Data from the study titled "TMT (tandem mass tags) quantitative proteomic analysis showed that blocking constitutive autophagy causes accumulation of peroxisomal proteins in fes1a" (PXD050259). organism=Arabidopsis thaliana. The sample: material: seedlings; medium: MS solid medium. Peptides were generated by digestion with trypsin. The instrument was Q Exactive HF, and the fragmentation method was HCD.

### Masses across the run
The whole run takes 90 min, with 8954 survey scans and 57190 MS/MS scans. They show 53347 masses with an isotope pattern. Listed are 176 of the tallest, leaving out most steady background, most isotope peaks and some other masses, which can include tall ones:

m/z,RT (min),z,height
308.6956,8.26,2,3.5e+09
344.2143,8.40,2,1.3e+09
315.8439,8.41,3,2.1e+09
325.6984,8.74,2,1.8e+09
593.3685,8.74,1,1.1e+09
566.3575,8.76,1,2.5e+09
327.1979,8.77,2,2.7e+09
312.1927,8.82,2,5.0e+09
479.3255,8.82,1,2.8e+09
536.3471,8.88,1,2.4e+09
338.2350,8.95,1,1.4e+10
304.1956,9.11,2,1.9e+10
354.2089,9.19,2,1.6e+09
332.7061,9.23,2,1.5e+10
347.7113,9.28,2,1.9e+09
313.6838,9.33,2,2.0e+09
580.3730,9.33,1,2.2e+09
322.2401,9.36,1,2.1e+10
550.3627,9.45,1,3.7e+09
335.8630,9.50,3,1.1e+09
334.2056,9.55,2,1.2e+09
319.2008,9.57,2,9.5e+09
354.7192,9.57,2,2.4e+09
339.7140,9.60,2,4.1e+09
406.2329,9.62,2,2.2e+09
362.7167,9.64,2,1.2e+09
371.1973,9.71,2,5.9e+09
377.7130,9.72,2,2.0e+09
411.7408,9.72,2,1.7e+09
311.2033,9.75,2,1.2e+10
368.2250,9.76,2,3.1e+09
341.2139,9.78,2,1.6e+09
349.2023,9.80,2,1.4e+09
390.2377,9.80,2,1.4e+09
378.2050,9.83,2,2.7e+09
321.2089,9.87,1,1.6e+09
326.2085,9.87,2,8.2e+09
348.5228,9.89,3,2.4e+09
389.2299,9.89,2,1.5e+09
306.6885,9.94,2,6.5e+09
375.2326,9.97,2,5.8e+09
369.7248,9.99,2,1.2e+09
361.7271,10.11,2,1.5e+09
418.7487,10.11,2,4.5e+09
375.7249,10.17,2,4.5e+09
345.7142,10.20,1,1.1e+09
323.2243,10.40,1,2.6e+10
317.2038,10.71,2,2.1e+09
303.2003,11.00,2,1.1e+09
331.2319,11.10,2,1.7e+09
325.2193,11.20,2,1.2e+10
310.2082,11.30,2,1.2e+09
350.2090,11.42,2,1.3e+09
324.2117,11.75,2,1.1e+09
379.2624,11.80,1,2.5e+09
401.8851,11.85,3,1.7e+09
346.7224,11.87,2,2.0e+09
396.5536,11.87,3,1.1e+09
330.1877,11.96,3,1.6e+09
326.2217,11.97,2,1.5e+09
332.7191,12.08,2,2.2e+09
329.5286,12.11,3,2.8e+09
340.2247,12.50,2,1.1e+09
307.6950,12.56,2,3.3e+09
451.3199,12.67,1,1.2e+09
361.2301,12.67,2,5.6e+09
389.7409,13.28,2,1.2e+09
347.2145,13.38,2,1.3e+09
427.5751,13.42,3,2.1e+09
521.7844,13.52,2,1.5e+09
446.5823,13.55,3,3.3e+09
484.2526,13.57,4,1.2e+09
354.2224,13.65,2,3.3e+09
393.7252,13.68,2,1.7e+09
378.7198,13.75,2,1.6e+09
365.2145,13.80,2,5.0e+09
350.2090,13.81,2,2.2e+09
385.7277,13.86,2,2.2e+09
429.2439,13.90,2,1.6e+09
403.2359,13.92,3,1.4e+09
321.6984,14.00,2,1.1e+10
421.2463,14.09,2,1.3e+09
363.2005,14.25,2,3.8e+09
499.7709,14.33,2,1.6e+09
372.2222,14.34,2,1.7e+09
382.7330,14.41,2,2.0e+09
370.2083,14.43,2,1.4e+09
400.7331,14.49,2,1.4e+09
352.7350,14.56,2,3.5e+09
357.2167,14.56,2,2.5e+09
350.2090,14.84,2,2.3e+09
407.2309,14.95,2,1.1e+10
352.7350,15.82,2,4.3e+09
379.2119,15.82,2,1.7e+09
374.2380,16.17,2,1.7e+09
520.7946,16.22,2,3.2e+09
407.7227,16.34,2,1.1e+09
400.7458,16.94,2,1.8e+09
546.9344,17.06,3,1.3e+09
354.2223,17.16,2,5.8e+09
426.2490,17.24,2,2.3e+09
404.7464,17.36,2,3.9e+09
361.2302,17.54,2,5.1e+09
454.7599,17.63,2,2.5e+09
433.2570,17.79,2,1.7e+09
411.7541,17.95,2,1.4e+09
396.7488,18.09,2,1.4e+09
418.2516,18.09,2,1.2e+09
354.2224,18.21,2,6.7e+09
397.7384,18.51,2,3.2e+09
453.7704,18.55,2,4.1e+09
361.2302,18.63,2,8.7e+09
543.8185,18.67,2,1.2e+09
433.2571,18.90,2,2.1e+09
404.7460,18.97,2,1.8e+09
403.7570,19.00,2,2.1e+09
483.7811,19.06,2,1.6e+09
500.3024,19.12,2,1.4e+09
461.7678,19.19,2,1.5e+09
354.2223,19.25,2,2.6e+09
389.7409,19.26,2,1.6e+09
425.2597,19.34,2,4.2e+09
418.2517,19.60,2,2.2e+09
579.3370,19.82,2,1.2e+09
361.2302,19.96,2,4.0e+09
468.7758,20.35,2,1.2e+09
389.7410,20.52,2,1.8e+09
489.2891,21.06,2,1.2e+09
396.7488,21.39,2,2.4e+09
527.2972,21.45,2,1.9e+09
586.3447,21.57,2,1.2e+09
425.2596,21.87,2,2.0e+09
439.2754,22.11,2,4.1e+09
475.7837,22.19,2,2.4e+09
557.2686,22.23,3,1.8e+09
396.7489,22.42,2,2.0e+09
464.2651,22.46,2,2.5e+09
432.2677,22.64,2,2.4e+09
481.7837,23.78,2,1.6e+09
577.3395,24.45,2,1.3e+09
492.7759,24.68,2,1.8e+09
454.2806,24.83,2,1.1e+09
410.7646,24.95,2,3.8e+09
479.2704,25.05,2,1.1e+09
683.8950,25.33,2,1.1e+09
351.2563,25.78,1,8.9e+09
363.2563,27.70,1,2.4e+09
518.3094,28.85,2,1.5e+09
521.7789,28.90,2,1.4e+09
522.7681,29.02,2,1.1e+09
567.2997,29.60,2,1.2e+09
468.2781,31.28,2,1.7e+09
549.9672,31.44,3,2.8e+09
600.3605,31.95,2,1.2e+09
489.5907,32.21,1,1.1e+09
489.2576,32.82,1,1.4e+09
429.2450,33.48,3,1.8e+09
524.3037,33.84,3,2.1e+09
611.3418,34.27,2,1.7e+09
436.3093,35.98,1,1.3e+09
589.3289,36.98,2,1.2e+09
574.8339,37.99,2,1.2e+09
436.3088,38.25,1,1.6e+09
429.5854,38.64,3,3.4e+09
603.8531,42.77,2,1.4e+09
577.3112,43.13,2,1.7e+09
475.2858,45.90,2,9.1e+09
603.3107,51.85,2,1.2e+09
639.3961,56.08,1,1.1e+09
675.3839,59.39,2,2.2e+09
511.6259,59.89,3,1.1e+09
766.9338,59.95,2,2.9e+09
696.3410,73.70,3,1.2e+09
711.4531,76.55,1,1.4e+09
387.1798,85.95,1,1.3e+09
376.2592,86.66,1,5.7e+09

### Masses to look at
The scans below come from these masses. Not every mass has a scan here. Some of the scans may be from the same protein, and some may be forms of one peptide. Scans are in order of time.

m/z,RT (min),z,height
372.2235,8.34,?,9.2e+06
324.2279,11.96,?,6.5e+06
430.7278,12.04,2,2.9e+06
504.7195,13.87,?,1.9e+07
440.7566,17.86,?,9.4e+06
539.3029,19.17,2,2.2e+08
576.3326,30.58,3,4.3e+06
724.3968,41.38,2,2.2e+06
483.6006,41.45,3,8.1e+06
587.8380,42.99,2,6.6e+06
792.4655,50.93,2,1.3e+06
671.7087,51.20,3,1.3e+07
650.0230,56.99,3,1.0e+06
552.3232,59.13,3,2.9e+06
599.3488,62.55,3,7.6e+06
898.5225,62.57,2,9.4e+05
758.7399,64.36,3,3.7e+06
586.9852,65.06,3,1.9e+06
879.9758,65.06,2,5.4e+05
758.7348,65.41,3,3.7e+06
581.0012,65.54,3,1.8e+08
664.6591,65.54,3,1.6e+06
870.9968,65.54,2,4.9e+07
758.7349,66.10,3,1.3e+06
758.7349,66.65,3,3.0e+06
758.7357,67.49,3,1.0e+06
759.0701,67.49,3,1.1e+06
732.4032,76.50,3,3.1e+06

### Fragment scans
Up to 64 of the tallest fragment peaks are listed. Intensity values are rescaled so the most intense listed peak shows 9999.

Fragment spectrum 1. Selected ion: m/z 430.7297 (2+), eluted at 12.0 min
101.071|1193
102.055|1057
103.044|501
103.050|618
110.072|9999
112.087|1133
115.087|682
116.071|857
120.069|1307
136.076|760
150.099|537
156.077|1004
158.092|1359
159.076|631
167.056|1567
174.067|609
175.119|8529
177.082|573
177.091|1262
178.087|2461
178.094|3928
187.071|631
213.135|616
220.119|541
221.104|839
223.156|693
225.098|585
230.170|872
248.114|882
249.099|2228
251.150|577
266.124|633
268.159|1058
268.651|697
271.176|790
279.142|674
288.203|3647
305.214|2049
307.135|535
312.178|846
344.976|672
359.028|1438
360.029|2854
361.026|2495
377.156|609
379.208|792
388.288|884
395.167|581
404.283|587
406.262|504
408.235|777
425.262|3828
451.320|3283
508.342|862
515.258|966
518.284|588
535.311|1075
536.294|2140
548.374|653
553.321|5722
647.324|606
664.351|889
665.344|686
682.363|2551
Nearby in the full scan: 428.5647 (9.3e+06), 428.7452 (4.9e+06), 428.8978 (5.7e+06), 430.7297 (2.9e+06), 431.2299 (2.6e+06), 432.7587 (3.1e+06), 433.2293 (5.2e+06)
Explained peaks: -
Putative IDs: no confident match

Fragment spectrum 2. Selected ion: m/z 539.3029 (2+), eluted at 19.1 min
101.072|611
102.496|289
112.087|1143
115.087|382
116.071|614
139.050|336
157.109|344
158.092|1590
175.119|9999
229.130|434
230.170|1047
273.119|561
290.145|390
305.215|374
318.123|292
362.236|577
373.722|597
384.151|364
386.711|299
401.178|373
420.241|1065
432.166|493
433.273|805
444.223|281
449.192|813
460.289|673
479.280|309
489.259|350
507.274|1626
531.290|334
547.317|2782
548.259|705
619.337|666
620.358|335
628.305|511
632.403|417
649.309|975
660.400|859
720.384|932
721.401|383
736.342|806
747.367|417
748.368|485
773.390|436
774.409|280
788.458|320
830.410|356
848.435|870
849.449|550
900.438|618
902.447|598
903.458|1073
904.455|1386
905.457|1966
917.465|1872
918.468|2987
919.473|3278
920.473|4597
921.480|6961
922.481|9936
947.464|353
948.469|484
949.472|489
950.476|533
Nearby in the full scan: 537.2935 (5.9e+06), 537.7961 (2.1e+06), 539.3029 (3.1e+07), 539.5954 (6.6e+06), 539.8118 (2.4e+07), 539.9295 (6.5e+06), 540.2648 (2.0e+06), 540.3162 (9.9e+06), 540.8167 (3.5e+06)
Explained peaks: 101.07 -> Imm-Q; 112.09 -> Imm-R-NH3; 157.11 -> y1-H2O; 158.09 -> y1-NH3; 175.12 -> y1; 273.12 -> y2-NH3; 290.15 -> y2; 305.22 -> cleaved tag; 362.24 -> b1; 401.18 -> y3-NH3; 433.27 -> b2; 531.29 -> y4; 547.32 -> b3; 628.31 -> y5-NH3; 632.40 -> a4; 660.40 -> b4; 788.46 -> b5
Putative IDs:
  (tmtpro)-GANLQDR (99%)
Protein: Probable glucan endo-1,3-beta-glucosidase At4g16260 (At4g16260, Q8VZJ2)

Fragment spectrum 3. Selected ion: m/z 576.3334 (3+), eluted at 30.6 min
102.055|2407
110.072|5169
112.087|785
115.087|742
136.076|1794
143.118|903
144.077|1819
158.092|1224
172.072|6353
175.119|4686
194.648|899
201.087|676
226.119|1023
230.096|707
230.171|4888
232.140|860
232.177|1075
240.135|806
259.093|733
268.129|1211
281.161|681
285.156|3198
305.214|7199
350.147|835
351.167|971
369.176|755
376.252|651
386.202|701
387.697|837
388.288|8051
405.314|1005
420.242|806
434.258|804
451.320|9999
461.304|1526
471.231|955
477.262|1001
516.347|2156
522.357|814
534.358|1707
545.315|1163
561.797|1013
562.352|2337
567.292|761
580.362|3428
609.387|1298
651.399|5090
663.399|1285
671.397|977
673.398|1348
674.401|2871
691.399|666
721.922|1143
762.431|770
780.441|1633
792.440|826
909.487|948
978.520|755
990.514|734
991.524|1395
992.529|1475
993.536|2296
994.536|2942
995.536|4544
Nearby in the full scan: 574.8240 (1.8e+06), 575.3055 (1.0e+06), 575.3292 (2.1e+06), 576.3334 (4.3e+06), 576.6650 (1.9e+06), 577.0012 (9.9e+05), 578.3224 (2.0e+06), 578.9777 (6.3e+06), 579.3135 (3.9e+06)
Explained peaks: 102.06 -> Imm-E; 144.08 -> a2; 172.07 -> b2; 268.13 -> b3-NH3; 285.16 -> b3; 305.21 -> cleaved tag; 369.18 -> b4-NH3; 386.20 -> b4; 451.32 -> y1; 562.35 -> y2-H2O; 580.36 -> y2; 651.40 -> y3; 663.40 -> internal TK(tmtpro)E; 671.40 -> y6^2+; 691.40 -> internal K(tmtpro)EE; 721.92 -> y7^2+; 762.43 -> y4-H2O; 780.44 -> y4; 792.44 -> internal TK(tmtpro)EE; 909.49 -> y5
Putative IDs:
  NGLTK(tmtpro)EEAEK(tmtpro) (99%)
Protein: hypothetical protein (At4g37660, A0A7G2F6S5)

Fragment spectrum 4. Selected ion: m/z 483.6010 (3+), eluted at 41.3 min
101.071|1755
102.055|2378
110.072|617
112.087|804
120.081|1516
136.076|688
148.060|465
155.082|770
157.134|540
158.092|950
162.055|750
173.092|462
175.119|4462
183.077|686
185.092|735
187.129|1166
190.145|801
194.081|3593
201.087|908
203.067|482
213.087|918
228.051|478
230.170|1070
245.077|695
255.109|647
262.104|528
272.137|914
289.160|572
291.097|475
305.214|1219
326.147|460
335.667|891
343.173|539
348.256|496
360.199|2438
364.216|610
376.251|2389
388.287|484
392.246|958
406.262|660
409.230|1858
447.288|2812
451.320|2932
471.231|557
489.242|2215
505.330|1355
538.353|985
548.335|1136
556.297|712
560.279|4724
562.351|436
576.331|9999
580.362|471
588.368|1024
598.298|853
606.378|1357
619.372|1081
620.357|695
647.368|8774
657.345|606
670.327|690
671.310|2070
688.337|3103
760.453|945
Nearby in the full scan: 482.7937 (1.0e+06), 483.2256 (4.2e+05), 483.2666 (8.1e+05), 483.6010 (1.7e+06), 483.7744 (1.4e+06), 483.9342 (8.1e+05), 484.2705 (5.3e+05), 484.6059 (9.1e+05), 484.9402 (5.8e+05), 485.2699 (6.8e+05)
Explained peaks: 101.07 -> Imm-Q; 102.06 -> Imm-E; 112.09 -> Imm-R-NH3; 158.09 -> y1-NH3; 173.09 -> internal AE-CO; 175.12 -> y1; 183.08 -> internal AE-H2O; 201.09 -> internal AE; 272.14 -> y2-NH3; 289.16 -> y2; 305.21 -> cleaved tag; 335.67 -> y6-H2O^2+; 343.17 -> y3-NH3; 348.26 -> a1; 360.20 -> y3; 376.25 -> b1; 447.29 -> b2; 471.23 -> y4-H2O; 489.24 -> y4; 548.34 -> a3; 560.28 -> y5; 576.33 -> b3; 619.37 -> a4; 647.37 -> b4; 670.33 -> y6-H2O; 671.31 -> y6-NH3; 688.34 -> y6; 760.45 -> b5
Putative IDs:
  (tmtpro)-AAEALQAEANR picked at isotope +1 (99%)
Protein: Protein CROWDED NUCLEI 4 (CRWN4, Q9FLH0)

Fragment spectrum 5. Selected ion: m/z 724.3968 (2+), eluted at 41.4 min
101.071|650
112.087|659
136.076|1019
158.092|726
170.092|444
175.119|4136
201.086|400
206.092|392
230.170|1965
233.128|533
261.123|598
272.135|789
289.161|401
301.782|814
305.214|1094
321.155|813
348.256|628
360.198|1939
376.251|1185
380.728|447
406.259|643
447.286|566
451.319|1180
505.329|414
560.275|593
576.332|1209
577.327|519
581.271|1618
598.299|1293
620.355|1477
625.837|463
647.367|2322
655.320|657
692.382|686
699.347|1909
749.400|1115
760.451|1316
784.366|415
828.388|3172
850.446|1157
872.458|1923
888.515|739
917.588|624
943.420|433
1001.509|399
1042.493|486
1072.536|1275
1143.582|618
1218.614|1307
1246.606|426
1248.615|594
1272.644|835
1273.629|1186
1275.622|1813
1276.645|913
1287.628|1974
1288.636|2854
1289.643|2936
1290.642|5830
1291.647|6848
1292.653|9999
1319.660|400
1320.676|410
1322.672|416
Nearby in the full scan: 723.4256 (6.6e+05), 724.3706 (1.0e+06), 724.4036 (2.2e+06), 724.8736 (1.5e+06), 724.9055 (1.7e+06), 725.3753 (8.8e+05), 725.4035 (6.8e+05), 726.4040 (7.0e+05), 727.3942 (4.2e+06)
Explained peaks: 101.07 -> Imm-Q; 112.09 -> Imm-R-NH3; 158.09 -> y1-NH3; 175.12 -> y1; 272.14 -> y2-NH3; 289.16 -> y2; 305.21 -> cleaved tag; 348.26 -> a1; 360.20 -> y3; 376.25 -> b1; 447.29 -> b2; 560.28 -> y5; 576.33 -> b3; 647.37 -> b4; 760.45 -> b5; 872.46 -> y8; 888.52 -> b6; 1072.54 -> y10
Putative IDs:
  (tmtpro)-AAEALQAEANR (99%)
Protein: Protein CROWDED NUCLEI 4 (CRWN4, Q9FLH0)
Probable co-eluting peptide: (tmtpro)-TVDETPYYR (2+), giving 505.33 -> b2; 598.30 -> y4; 620.36 -> b3; 699.35 -> y5; 749.40 -> b4; 828.39 -> y6; 850.45 -> b5; 943.42 -> y7; 1273.63 -> b8

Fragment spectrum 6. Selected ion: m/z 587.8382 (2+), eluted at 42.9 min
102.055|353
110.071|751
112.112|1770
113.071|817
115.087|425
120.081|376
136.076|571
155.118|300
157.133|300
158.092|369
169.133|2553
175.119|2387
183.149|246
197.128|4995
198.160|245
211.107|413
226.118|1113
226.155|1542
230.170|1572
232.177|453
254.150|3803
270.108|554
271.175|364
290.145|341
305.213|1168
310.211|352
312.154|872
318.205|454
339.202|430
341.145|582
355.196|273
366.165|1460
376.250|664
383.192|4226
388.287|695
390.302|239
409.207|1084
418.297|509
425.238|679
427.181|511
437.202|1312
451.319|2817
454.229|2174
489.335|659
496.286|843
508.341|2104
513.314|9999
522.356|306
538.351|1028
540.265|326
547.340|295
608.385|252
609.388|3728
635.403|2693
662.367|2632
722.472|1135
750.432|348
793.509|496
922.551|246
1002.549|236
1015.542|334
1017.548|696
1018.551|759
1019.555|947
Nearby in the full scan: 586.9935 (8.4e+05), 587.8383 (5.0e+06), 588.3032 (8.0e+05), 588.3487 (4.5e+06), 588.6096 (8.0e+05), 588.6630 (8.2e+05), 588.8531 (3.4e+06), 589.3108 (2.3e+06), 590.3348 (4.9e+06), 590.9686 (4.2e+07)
Explained peaks: 102.06 -> Imm-E; 158.09 -> y1-NH3; 175.12 -> y1; 271.18 -> y2-NH3; 305.21 -> cleaved tag; 339.20 -> internal PQL; 341.15 -> internal DPQ; 390.30 -> a1; 418.30 -> b1; 454.23 -> internal DPQL; 496.29 -> y4-NH3; 513.31 -> y4; 547.34 -> b2; 662.37 -> b3
Putative IDs:
  (tmtpro)-IEDPQLR (40%)
Protein: Nucleobase-ascorbate transporter 2 (NAT2, Q94C70), if the peptide is right

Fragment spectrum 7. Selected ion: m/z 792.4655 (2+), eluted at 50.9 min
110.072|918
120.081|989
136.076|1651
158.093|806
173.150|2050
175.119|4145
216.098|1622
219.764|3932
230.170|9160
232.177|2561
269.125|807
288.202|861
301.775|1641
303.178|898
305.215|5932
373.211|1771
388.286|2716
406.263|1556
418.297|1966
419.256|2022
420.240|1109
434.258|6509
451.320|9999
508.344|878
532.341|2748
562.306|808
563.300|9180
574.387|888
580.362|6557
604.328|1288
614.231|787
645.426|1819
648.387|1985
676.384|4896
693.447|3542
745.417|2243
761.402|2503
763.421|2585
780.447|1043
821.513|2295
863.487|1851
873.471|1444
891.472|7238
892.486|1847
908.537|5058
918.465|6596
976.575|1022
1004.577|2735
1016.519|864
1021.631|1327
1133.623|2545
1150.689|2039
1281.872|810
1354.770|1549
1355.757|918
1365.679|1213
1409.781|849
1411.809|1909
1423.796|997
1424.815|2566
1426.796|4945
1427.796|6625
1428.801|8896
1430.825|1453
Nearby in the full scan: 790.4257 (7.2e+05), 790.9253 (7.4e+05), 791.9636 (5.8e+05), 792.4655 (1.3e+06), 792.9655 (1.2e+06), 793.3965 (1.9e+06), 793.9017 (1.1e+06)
Explained peaks: 216.10 -> internal SQ; 305.22 -> cleaved tag; 406.26 -> a1; 434.26 -> b1; 451.32 -> y1; 563.30 -> b2; 580.36 -> y2; 648.39 -> a3; 676.38 -> b3; 693.45 -> y3; 763.42 -> b4; 821.51 -> y4; 873.47 -> b5-H2O; 891.47 -> b5; 908.54 -> y5; 1021.63 -> y6
Putative IDs:
  (tmtpro)-EEISQIEK(tmtpro) (90%)
Protein: Glycine dehydrogenase (decarboxylating) 2, mitochondrial (GLDP2, O80988)

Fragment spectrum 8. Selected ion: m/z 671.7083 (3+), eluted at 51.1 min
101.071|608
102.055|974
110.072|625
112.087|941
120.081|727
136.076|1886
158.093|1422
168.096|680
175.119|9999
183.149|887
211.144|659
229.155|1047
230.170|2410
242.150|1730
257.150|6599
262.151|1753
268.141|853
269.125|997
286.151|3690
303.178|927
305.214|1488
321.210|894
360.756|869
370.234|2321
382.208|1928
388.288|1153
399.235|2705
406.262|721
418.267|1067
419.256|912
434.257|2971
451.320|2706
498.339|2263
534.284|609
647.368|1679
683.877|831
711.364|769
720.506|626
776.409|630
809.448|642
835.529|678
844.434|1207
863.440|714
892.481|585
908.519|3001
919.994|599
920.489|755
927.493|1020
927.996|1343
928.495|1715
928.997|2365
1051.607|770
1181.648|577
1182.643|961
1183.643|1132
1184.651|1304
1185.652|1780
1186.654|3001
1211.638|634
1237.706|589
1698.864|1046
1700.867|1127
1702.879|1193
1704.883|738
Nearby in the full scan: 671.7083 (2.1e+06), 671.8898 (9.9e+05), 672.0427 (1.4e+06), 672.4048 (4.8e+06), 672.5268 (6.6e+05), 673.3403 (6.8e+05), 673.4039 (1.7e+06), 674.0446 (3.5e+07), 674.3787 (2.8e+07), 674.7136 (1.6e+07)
Explained peaks: 102.06 -> Imm-E; 112.09 -> Imm-R-NH3; 158.09 -> y1-NH3; 175.12 -> y1; 305.21 -> cleaved tag; 360.76 -> y3^2+; 418.27 -> y4^2+; 419.26 -> b1; 647.37 -> b3; 683.88 -> y9^2+; 720.51 -> y3; 776.41 -> b4; 835.53 -> y4; 863.44 -> b5; 919.99 -> b11^2+; 920.49 -> b11^2+ isotope; 1051.61 -> y6; 1237.71 -> y8
Putative IDs:
  (tmtpro)-NLDESVTDDK(tmtpro)LR (99%)
Protein: Polyadenylate-binding protein 8 (PAB8, Q9FXA2)

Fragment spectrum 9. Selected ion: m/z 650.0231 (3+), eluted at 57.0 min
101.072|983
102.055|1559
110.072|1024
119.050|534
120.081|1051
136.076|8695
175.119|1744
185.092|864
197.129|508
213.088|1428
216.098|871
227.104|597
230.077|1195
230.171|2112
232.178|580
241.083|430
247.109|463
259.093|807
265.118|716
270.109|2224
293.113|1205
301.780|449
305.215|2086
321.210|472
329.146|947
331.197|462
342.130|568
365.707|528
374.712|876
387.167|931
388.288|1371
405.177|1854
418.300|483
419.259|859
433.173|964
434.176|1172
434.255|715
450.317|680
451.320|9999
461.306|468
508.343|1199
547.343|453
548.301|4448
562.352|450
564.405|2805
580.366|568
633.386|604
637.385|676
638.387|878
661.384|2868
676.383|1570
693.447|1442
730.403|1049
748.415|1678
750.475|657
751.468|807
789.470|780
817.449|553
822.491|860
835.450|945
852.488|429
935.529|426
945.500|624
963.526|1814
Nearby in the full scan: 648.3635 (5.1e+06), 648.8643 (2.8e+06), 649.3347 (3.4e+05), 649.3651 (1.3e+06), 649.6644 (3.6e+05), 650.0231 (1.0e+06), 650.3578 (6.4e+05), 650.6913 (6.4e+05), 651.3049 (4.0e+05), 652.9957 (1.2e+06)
Explained peaks: 101.07 -> Imm-Q; 102.06 -> Imm-E; 136.08 -> Imm-Y; 216.10 -> internal SQ; 241.08 -> internal EE-H2O; 259.09 -> internal EE; 265.12 -> internal YE-CO; 293.11 -> internal YE; 305.22 -> cleaved tag; 419.26 -> b1; 451.32 -> y1; 548.30 -> b2; 564.41 -> y2; 633.39 -> a3; 661.38 -> b3; 693.45 -> y3; 730.40 -> b4-H2O; 748.42 -> b4; 822.49 -> y4; 835.45 -> b5; 945.50 -> b6-H2O
Putative IDs:
  (tmtpro)-NELSSQYEEIK(tmtpro) (99%)
Protein: Protein CROWDED NUCLEI 4 (CRWN4, Q9FLH0)

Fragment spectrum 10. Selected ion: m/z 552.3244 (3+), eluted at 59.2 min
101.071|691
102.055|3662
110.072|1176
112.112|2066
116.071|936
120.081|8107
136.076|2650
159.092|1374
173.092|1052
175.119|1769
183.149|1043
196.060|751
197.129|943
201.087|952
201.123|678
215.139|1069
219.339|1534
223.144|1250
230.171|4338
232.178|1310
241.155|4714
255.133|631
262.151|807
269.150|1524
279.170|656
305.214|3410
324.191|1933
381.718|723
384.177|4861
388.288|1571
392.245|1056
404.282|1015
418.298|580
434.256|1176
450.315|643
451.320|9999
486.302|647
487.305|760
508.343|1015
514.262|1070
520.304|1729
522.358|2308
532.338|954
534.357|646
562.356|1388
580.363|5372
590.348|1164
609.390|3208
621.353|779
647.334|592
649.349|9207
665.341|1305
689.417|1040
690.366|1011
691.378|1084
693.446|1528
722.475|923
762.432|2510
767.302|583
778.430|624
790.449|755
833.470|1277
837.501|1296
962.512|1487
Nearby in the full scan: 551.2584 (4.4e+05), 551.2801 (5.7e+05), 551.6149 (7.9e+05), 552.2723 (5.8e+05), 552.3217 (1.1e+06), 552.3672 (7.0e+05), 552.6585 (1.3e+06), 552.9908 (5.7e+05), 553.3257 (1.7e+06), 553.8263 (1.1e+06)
Explained peaks: 101.07 -> Imm-Q; 102.06 -> Imm-E; 305.21 -> cleaved tag; 392.25 -> b1; 451.32 -> y1; 520.30 -> b2; 562.36 -> y2-H2O; 580.36 -> y2; 621.35 -> a3; 649.35 -> b3; 693.45 -> y3; 762.43 -> b4; 833.47 -> b5; 962.51 -> b6
Putative IDs:
  (tmtpro)-SQELAELEK(tmtpro) (99%)
Protein: Protein CROWDED NUCLEI 4 (CRWN4, Q9FLH0)

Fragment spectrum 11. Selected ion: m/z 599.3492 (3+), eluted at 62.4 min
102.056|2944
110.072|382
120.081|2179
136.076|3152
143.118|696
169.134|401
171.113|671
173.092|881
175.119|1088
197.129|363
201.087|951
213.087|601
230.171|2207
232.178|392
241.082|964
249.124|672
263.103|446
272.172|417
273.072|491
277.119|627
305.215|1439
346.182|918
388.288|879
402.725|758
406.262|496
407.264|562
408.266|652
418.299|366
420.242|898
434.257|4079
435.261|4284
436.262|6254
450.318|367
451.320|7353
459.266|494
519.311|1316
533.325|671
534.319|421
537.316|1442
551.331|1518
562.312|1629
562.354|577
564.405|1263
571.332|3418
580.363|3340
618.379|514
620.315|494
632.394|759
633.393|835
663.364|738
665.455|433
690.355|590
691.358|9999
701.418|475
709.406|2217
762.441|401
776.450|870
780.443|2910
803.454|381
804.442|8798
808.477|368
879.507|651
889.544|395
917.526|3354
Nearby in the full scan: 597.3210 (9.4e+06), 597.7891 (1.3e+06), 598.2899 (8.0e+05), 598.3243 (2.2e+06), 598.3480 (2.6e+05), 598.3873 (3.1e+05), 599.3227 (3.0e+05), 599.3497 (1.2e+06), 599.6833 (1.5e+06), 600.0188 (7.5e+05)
Explained peaks: 102.06 -> Imm-E; 143.12 -> internal VA-CO; 171.11 -> internal VA; 173.09 -> internal AE-CO; 201.09 -> internal AE; 305.22 -> cleaved tag; 406.26 -> a1; 434.26 -> b1; 451.32 -> y1; 534.32 -> a2; 562.31 -> b2; 562.35 -> y2-H2O; 580.36 -> y2; 663.36 -> a3; 691.36 -> b3; 709.41 -> y3; 776.45 -> a4; 780.44 -> y4; 804.44 -> b4; 879.51 -> y5; 917.53 -> b5
Putative IDs:
  (tmtpro)-EQELLVAEEK(tmtpro) (99%)
Protein: Protein CROWDED NUCLEI 4 (CRWN4, Q9FLH0)

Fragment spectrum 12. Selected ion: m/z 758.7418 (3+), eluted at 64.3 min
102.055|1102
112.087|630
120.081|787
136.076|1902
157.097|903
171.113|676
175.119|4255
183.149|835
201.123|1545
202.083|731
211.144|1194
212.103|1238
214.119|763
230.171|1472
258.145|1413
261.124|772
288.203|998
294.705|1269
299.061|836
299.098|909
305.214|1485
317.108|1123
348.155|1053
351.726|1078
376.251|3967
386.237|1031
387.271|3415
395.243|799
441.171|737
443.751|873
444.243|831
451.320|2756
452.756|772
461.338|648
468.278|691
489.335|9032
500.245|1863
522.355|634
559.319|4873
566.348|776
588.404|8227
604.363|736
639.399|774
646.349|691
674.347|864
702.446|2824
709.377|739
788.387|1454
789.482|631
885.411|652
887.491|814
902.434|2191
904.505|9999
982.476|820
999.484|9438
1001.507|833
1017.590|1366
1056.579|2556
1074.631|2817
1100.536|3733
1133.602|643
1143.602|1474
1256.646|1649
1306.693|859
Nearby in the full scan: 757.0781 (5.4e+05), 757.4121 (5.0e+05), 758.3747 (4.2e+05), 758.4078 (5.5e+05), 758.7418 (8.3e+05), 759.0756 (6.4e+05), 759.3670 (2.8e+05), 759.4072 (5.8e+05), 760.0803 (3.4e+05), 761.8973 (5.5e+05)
Explained peaks: 112.09 -> Imm-R-NH3; 157.10 -> internal GV; 171.11 -> internal LG; 175.12 -> y1; 201.12 -> internal VT; 202.08 -> internal NS; 212.10 -> internal PN; 214.12 -> internal VN; 258.15 -> internal GVT; 288.20 -> y2; 299.10 -> internal NSD-H2O; 305.21 -> cleaved tag; 317.11 -> internal NSD; 376.25 -> b1; 387.27 -> y3; 441.17 -> internal PNND; 461.34 -> a2; 489.34 -> b2; 500.25 -> y9^2+; 559.32 -> y5; 588.40 -> b3; 674.35 -> y6; 702.45 -> b4; 788.39 -> y7; 789.48 -> b5; 885.41 -> y8-NH3; 902.43 -> y8; 904.51 -> b6; 999.48 -> y9; 1017.59 -> b7; 1100.54 -> y10
Putative IDs:
  (tmtpro)-AIVNSDLGVTPNNDGDVIR picked at isotope +1 (99%)
Protein: Ribosome-recycling factor, chloroplastic (RRF, Q9M1X0)

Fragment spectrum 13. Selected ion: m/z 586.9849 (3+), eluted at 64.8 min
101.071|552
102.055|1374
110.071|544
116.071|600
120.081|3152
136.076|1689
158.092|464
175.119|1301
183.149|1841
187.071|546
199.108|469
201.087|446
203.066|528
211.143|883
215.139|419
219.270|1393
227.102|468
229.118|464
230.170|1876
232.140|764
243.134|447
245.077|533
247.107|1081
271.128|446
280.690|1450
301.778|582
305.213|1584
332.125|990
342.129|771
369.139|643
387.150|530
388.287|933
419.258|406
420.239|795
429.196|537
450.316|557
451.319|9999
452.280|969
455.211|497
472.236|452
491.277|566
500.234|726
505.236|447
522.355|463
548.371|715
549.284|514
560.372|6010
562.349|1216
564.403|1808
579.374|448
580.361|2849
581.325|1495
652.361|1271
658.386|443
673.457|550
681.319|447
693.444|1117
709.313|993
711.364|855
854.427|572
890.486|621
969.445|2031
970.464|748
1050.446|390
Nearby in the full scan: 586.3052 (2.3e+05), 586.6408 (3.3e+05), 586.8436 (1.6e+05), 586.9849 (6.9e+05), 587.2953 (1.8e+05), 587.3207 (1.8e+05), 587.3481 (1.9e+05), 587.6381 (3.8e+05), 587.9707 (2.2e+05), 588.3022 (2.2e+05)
Explained peaks: 102.06 -> Imm-E; 120.08 -> Imm-F; 305.21 -> cleaved tag; 451.32 -> y1; 452.28 -> b1; 455.21 -> internal DPLE; 562.35 -> y2-H2O; 580.36 -> y2; 581.33 -> b2; 652.36 -> b3; 693.44 -> y3; 854.43 -> b5; 969.45 -> b6
Putative IDs:
  (tmtpro)-FEASDDPLEK(tmtpro) (99%)
Protein: ABC transporter G family member 11 (ABCG11, Q8RXN0)

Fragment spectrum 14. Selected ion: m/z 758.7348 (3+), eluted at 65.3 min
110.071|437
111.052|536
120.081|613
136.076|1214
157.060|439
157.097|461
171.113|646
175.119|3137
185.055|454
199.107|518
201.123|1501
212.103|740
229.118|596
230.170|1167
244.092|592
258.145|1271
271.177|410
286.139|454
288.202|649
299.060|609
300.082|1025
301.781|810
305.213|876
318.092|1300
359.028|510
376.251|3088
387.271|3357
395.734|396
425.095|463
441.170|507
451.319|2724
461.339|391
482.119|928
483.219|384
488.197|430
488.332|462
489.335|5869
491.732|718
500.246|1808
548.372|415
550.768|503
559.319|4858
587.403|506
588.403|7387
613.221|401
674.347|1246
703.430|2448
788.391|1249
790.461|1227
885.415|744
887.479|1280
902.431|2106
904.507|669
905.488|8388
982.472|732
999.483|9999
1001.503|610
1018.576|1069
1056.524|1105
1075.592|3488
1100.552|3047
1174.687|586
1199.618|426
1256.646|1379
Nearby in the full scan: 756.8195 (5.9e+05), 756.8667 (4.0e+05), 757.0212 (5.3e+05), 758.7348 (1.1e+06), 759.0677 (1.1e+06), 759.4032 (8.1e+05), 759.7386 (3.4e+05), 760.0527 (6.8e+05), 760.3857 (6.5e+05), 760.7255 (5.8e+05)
Explained peaks: 157.10 -> internal GV; 171.11 -> internal LG; 175.12 -> y1; 199.11 -> internal TP; 201.12 -> internal VT; 212.10 -> internal PN; 229.12 -> internal DL; 258.15 -> internal GVT; 271.18 -> y2-NH3; 286.14 -> internal DLG; 288.20 -> y2; 300.08 -> internal N(deam)SD-H2O; 305.21 -> cleaved tag; 318.09 -> internal N(deam)SD; 376.25 -> b1; 387.27 -> y3; 441.17 -> internal PNND; 461.34 -> a2; 489.34 -> b2; 491.73 -> y9-NH3^2+; 500.25 -> y9^2+; 550.77 -> y10^2+; 559.32 -> y5; 588.40 -> b3; 613.22 -> internal PNNDGD; 674.35 -> y6; 703.43 -> b4; 788.39 -> y7; 790.46 -> b5; 887.48 -> b6-H2O; 902.43 -> y8; 905.49 -> b6; 999.48 -> y9; 1018.58 -> b7; 1075.59 -> b8
Putative IDs:
  (tmtpro)-AIVN(deam)SDLGVTPNNDGDVIR (99%)
Protein: Ribosome-recycling factor, chloroplastic (RRF, Q9M1X0)

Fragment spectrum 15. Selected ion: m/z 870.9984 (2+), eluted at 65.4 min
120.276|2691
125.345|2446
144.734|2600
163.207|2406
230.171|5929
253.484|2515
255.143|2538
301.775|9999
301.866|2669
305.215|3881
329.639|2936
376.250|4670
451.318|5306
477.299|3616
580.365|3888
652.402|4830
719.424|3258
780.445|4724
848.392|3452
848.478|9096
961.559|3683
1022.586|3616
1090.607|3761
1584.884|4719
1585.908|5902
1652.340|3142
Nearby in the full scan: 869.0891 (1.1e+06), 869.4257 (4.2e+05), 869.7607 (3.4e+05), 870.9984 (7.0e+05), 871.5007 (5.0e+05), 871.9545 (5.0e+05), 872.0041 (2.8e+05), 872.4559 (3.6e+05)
Explained peaks: 305.22 -> cleaved tag; 376.25 -> b1; 451.32 -> y1; 477.30 -> b2; 580.37 -> y2; 719.42 -> b4; 780.45 -> y4; 848.48 -> b5; 961.56 -> b6; 1022.59 -> y6; 1090.61 -> b7
Putative IDs:
  (tmtpro)-ATIEEIEAEK(tmtpro) (99%)
Protein: Ribosome-recycling factor, chloroplastic (RRF, Q9M1X0)

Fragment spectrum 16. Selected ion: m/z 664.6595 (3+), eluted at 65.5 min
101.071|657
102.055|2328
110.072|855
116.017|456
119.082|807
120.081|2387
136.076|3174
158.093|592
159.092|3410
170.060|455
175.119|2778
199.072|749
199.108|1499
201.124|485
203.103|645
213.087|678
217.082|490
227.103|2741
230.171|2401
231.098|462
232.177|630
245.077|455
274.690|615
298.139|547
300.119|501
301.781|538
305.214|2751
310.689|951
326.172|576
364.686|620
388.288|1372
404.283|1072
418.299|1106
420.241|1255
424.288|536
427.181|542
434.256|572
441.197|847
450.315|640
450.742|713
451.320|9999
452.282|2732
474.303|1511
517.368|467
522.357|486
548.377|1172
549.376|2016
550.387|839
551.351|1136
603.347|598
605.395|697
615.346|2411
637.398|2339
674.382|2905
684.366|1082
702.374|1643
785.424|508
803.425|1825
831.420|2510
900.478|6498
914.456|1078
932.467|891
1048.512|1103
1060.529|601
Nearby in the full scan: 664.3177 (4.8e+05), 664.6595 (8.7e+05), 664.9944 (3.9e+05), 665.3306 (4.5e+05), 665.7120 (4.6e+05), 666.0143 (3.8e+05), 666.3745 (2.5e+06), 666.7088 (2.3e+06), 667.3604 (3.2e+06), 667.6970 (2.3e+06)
Explained peaks: 102.06 -> Imm-E; 120.08 -> Imm-F; 136.08 -> Imm-Y; 158.09 -> y1-NH3; 175.12 -> y1; 199.07 -> internal SE-H2O; 199.11 -> internal PE-CO; 201.12 -> internal SI; 203.10 -> internal ET-CO; 213.09 -> internal ET-H2O; 217.08 -> internal SE; 227.10 -> internal PE; 231.10 -> internal ET; 298.14 -> internal PEA; 305.21 -> cleaved tag; 424.29 -> a1; 427.18 -> internal PEAE; 450.74 -> y8^2+; 452.28 -> b1; 474.30 -> y4; 603.35 -> y5; 615.35 -> b2; 674.38 -> y6; 684.37 -> b3-H2O; 702.37 -> b3; 803.43 -> y7; 831.42 -> b4; 900.48 -> y8; 914.46 -> b5-H2O; 932.47 -> b5
Putative IDs:
  (tmtpro)-FYSETC(cam)PEAESIVR (99%)
Protein: Peroxidase 17 (PER17, Q9SJZ2)

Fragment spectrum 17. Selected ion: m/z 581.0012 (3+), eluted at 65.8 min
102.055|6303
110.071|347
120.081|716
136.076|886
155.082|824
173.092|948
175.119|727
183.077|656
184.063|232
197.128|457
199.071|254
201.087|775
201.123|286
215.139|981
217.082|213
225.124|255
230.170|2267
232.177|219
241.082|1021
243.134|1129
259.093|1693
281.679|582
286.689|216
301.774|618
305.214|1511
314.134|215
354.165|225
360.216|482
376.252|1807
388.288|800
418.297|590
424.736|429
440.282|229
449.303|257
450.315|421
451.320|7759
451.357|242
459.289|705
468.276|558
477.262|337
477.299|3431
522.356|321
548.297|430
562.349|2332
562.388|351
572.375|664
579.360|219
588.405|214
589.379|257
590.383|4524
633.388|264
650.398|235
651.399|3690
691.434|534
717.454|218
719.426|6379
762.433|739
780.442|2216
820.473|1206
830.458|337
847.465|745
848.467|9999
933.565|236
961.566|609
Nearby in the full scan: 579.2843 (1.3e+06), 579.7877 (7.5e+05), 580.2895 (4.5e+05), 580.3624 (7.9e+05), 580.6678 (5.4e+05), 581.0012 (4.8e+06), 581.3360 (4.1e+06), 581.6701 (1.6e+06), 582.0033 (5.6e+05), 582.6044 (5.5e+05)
Same neutral mass as scan 15, in a different charge state and at about the same time. The peaks in common include that scan's b1, b2, b4, b5, y1 and y4.
Explained peaks: 102.06 -> Imm-E; 173.09 -> internal EA-CO; 183.08 -> internal EA-H2O; 197.13 -> internal TI-H2O; 201.09 -> internal EA; 215.14 -> internal TI; 225.12 -> internal IE-H2O; 241.08 -> internal EE-H2O; 243.13 -> internal IE; 259.09 -> internal EE; 281.68 -> y2-H2O^2+; 305.21 -> cleaved tag; 376.25 -> b1; 449.30 -> a2; 451.32 -> y1; 459.29 -> b2-H2O; 477.30 -> b2; 562.35 -> y2-H2O; 562.39 -> a3; 572.38 -> b3-H2O; 590.38 -> b3; 633.39 -> y3-H2O; 651.40 -> y3; 691.43 -> a4; 719.43 -> b4; 762.43 -> y4-H2O; 780.44 -> y4; 820.47 -> a5; 830.46 -> b5-H2O; 848.47 -> b5
Putative IDs:
  (tmtpro)-ATIEEIEAEK(tmtpro) (99%)
Protein: Ribosome-recycling factor, chloroplastic (RRF, Q9M1X0)

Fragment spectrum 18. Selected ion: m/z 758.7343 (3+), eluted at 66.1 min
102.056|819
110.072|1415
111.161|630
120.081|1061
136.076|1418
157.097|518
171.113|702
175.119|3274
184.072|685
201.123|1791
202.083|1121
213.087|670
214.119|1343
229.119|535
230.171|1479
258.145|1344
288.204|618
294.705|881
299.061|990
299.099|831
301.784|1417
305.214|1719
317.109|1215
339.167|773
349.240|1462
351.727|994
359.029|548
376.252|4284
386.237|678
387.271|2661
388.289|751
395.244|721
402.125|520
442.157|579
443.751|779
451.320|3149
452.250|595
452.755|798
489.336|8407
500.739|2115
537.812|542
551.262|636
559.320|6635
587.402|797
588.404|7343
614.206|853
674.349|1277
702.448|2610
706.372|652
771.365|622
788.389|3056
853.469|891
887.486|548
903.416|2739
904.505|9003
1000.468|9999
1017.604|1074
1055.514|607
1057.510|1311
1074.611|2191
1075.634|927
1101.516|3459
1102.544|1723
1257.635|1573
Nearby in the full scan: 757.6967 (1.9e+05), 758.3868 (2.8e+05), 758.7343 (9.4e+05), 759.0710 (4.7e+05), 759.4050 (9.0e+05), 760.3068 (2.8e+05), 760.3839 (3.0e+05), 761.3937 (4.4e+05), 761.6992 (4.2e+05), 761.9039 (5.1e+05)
Same precursor as scan 14. A modification may sit on another residue here, which would move the fragments between the two sites. Shared peaks include that scan's b2, b3, y1, y2, y3, y5, y6 and y7.
Explained peaks: 157.10 -> internal GV; 171.11 -> internal LG; 175.12 -> y1; 184.07 -> internal NS-H2O; 201.12 -> internal VT; 202.08 -> internal NS; 213.09 -> internal PN(deam); 214.12 -> internal VN; 229.12 -> internal DL; 258.15 -> internal GVT; 288.20 -> y2; 299.10 -> internal NSD-H2O; 305.21 -> cleaved tag; 317.11 -> internal NSD; 376.25 -> b1; 387.27 -> y3; 402.13 -> internal N(deam)NDG; 442.16 -> internal PN(deam)ND; 489.34 -> b2; 500.74 -> y9^2+; 551.26 -> y10^2+; 559.32 -> y5; 588.40 -> b3; 614.21 -> internal PN(deam)NDGD; 674.35 -> y6; 702.45 -> b4; 771.37 -> y7-NH3; 788.39 -> y7; 887.49 -> b6-NH3; 903.42 -> y8; 904.51 -> b6; 1000.47 -> y9; 1074.61 -> b8; 1101.52 -> y10
Putative IDs:
  (tmtpro)-AIVNSDLGVTPN(deam)NDGDVIR (98%)
Protein: Ribosome-recycling factor, chloroplastic (RRF, Q9M1X0)

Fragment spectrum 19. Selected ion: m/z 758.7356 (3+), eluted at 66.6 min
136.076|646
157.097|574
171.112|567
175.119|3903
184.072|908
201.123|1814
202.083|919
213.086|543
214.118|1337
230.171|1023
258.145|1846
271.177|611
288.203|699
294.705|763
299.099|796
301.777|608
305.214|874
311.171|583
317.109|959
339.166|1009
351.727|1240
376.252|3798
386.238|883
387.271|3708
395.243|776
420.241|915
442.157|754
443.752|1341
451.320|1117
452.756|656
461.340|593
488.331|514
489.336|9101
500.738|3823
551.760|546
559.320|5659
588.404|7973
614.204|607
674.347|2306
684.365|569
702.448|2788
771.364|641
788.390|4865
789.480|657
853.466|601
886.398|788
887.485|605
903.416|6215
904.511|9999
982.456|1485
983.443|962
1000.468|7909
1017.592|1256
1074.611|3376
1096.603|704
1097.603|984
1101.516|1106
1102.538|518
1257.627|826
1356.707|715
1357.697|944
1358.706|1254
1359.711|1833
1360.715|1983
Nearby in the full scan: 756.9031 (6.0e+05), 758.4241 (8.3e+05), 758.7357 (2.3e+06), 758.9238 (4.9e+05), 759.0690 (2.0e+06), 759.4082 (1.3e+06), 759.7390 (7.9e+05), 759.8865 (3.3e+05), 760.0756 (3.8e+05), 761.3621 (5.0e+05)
Same precursor as scan 14. A modification may sit on another residue here, which would move the fragments between the two sites. Shared peaks include that scan's b2, b3, y1, y2, y3, y5, y6 and y7.
Explained peaks: 157.10 -> internal GV; 171.11 -> internal LG; 175.12 -> y1; 184.07 -> internal NS-H2O; 201.12 -> internal VT; 202.08 -> internal NS; 213.09 -> internal PN(deam); 214.12 -> internal VN; 258.15 -> internal GVT; 271.18 -> y2-NH3; 288.20 -> y2; 299.10 -> internal NSD-H2O; 305.21 -> cleaved tag; 317.11 -> internal NSD; 376.25 -> b1; 387.27 -> y3; 442.16 -> internal PN(deam)ND; 461.34 -> a2; 489.34 -> b2; 500.74 -> y9^2+; 559.32 -> y5; 588.40 -> b3; 614.20 -> internal PN(deam)NDGD; 674.35 -> y6; 702.45 -> b4; 771.36 -> y7-NH3; 788.39 -> y7; 789.48 -> b5; 886.40 -> y8-NH3; 887.49 -> b6-NH3; 903.42 -> y8; 904.51 -> b6; 982.46 -> y9-H2O; 983.44 -> y9-NH3; 1000.47 -> y9; 1017.59 -> b7; 1074.61 -> b8; 1101.52 -> y10
Putative IDs:
  (tmtpro)-AIVNSDLGVTPN(deam)NDGDVIR (98%)
Protein: Ribosome-recycling factor, chloroplastic (RRF, Q9M1X0)

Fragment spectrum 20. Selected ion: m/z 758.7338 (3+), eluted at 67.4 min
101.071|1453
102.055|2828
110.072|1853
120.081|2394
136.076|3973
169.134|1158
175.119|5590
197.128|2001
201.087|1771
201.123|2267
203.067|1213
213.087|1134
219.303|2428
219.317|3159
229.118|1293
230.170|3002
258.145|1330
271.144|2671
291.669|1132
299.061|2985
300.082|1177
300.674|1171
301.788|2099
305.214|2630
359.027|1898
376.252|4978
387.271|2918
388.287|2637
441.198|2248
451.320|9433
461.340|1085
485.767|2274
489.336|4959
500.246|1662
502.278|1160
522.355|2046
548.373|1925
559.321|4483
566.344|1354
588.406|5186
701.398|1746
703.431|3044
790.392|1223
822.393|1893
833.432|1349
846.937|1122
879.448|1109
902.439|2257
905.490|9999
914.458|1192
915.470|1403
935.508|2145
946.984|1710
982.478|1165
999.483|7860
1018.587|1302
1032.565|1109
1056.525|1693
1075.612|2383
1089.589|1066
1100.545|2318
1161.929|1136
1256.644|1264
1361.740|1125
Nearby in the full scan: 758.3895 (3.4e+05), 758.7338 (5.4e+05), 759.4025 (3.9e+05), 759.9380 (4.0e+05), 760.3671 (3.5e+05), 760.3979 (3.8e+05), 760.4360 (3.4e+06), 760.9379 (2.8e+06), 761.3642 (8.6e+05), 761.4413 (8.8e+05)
Same precursor as scan 18. A modification may sit on another residue here, which would move the fragments between the two sites. Recurring here: scan 18's b1, b2, b3, y1, y3 and y5.
Explained peaks: 175.12 -> y1; 201.12 -> internal VT; 203.07 -> internal N(deam)S; 229.12 -> internal DL; 258.15 -> internal GVT; 305.21 -> cleaved tag; 376.25 -> b1; 387.27 -> y3; 461.34 -> a2; 489.34 -> b2; 500.25 -> y9^2+; 559.32 -> y5; 588.41 -> b3; 703.43 -> b4; 902.44 -> y8; 905.49 -> b6; 999.48 -> y9; 1018.59 -> b7; 1100.55 -> y10
Putative IDs:
  (tmtpro)-AIVN(deam)SDLGVTPNNDGDVIR (99%)
Protein: Ribosome-recycling factor, chloroplastic (RRF, Q9M1X0)

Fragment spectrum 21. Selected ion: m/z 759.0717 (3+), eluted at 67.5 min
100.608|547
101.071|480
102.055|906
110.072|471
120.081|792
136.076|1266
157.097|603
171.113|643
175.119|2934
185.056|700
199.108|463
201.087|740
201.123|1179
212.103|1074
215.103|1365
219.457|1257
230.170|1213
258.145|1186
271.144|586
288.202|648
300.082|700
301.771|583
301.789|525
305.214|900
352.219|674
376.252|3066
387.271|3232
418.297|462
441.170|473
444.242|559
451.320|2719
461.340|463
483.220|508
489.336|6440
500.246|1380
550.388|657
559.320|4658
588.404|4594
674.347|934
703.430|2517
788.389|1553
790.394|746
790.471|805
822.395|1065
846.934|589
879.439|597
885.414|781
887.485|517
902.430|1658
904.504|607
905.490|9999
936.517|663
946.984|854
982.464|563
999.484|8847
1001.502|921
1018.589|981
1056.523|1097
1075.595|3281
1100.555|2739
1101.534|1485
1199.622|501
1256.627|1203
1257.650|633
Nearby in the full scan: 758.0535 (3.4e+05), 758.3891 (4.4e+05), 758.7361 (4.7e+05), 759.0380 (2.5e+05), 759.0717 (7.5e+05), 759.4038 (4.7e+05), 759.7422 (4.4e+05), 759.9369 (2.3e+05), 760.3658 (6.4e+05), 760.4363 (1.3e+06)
Explained peaks: 157.10 -> internal GV; 171.11 -> internal LG; 175.12 -> y1; 199.11 -> internal TP; 201.12 -> internal VT; 212.10 -> internal PN; 215.10 -> internal VN(deam); 258.15 -> internal GVT; 288.20 -> y2; 305.21 -> cleaved tag; 376.25 -> b1; 387.27 -> y3; 441.17 -> internal PNND; 461.34 -> a2; 489.34 -> b2; 500.25 -> y9^2+; 559.32 -> y5; 588.40 -> b3; 674.35 -> y6; 703.43 -> b4; 788.39 -> y7; 790.47 -> b5; 885.41 -> y8-NH3; 887.49 -> b6-H2O; 902.43 -> y8; 905.49 -> b6; 982.46 -> y9-NH3; 999.48 -> y9; 1075.60 -> b8; 1256.63 -> y12
Putative IDs:
  (tmtpro)-AIVN(deam)SDLGVTPNNDGDVIR picked at isotope +1 (90%)
Protein: Ribosome-recycling factor, chloroplastic (RRF, Q9M1X0)

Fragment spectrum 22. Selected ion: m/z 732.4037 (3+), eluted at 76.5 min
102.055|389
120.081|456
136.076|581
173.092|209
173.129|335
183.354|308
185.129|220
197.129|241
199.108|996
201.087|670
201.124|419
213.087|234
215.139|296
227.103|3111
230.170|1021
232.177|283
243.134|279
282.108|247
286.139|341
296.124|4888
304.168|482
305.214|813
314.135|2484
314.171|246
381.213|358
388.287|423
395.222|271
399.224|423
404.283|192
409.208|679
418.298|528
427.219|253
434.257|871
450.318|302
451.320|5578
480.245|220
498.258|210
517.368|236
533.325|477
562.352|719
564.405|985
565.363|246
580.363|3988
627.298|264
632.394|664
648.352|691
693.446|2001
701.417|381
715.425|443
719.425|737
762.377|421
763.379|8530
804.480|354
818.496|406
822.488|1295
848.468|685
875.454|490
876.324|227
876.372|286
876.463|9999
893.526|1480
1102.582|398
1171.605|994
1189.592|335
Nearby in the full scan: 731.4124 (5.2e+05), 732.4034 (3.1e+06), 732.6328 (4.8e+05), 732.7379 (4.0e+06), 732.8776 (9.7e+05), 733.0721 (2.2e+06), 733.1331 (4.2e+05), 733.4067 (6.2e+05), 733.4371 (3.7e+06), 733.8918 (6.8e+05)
Explained peaks: 102.06 -> Imm-E; 173.09 -> internal AE-CO; 173.13 -> internal SI-CO; 185.13 -> internal IA; 199.11 -> internal PE-CO; 201.09 -> internal AE; 201.12 -> internal SI; 215.14 -> internal EL-CO; 227.10 -> internal PE; 243.13 -> internal EL; 296.12 -> internal PES-H2O; 305.21 -> cleaved tag; 314.14 -> internal PES; 314.17 -> internal IAE; 427.22 -> internal IPES; 434.26 -> b1; 451.32 -> y1; 498.26 -> internal PESIA; 533.33 -> b2; 562.35 -> y2-H2O; 580.36 -> y2; 627.30 -> internal PESIAE; 648.35 -> b3; 693.45 -> y3; 763.38 -> b4; 804.48 -> y4-H2O; 822.49 -> y4; 848.47 -> a5; 876.46 -> b5; 893.53 -> y5; 1189.59 -> b8
Putative IDs:
  (tmtpro)-EVDDIPESIAELEK(tmtpro) (99%)
Protein: At1g62730 (At1g62730, Q9SI77)

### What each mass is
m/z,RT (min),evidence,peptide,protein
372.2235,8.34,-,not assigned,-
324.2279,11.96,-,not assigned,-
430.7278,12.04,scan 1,not assigned,-
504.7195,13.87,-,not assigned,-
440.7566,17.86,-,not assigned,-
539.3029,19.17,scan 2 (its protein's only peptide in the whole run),(tmtpro)-GANLQDR,At4g16260 (rests on one peptide)
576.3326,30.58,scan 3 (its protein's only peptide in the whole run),NGLTK(tmtpro)EEAEK(tmtpro),hypothetical protein (A0A7G2F6S5) (rests on one peptide)
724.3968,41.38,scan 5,(tmtpro)-AAEALQAEANR,CRWN4
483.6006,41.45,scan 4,(tmtpro)-AAEALQAEANR picked at isotope +1,CRWN4
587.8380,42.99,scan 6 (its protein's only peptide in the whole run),(tmtpro)-IEDPQLR (only a guess),"NAT2, if the peptide is right (rests on one peptide)"
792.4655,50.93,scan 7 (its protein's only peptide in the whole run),(tmtpro)-EEISQIEK(tmtpro),GLDP2 (rests on one peptide)
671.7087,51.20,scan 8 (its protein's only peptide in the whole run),(tmtpro)-NLDESVTDDK(tmtpro)LR,PAB8 (rests on one peptide)
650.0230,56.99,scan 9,(tmtpro)-NELSSQYEEIK(tmtpro),CRWN4
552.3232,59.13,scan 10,(tmtpro)-SQELAELEK(tmtpro),CRWN4
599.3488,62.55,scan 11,(tmtpro)-EQELLVAEEK(tmtpro),CRWN4
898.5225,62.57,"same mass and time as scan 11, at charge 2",(tmtpro)-EQELLVAEEK(tmtpro),CRWN4
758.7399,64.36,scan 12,(tmtpro)-AIVNSDLGVTPNNDGDVIR picked at isotope +1,RRF
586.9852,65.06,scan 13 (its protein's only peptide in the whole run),(tmtpro)-FEASDDPLEK(tmtpro),ABCG11 (rests on one peptide)
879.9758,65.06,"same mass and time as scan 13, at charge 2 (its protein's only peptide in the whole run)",(tmtpro)-FEASDDPLEK(tmtpro),ABCG11 (rests on one peptide)
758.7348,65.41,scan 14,(tmtpro)-AIVN(deam)SDLGVTPNNDGDVIR,RRF
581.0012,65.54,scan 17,(tmtpro)-ATIEEIEAEK(tmtpro),RRF
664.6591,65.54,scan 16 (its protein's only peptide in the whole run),(tmtpro)-FYSETC(cam)PEAESIVR,PER17 (rests on one peptide)
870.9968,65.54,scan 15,(tmtpro)-ATIEEIEAEK(tmtpro),RRF
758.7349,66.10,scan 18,(tmtpro)-AIVNSDLGVTPN(deam)NDGDVIR,RRF
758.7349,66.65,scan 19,(tmtpro)-AIVNSDLGVTPN(deam)NDGDVIR,RRF
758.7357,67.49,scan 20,(tmtpro)-AIVN(deam)SDLGVTPNNDGDVIR,RRF
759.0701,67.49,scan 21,(tmtpro)-AIVN(deam)SDLGVTPNNDGDVIR picked at isotope +1,RRF
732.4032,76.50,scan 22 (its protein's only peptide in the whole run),(tmtpro)-EVDDIPESIAELEK(tmtpro),At1g62730 (Q9SI77) (rests on one peptide)

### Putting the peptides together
- Scans 4, 5, 9, 10 and 11: 4 peptides of Protein CROWDED NUCLEI 4 (CRWN4, Q9FLH0). These scans cover residues 88-98, 188-198, 274-282 and 330-339 of its 1010 residues.
- Scans 12, 14, 15, 17, 18, 19, 20 and 21: 2 peptides of Ribosome-recycling factor, chloroplastic (RRF, Q9M1X0). These scans cover residues 83-92 and 171-189 of its 275 residues.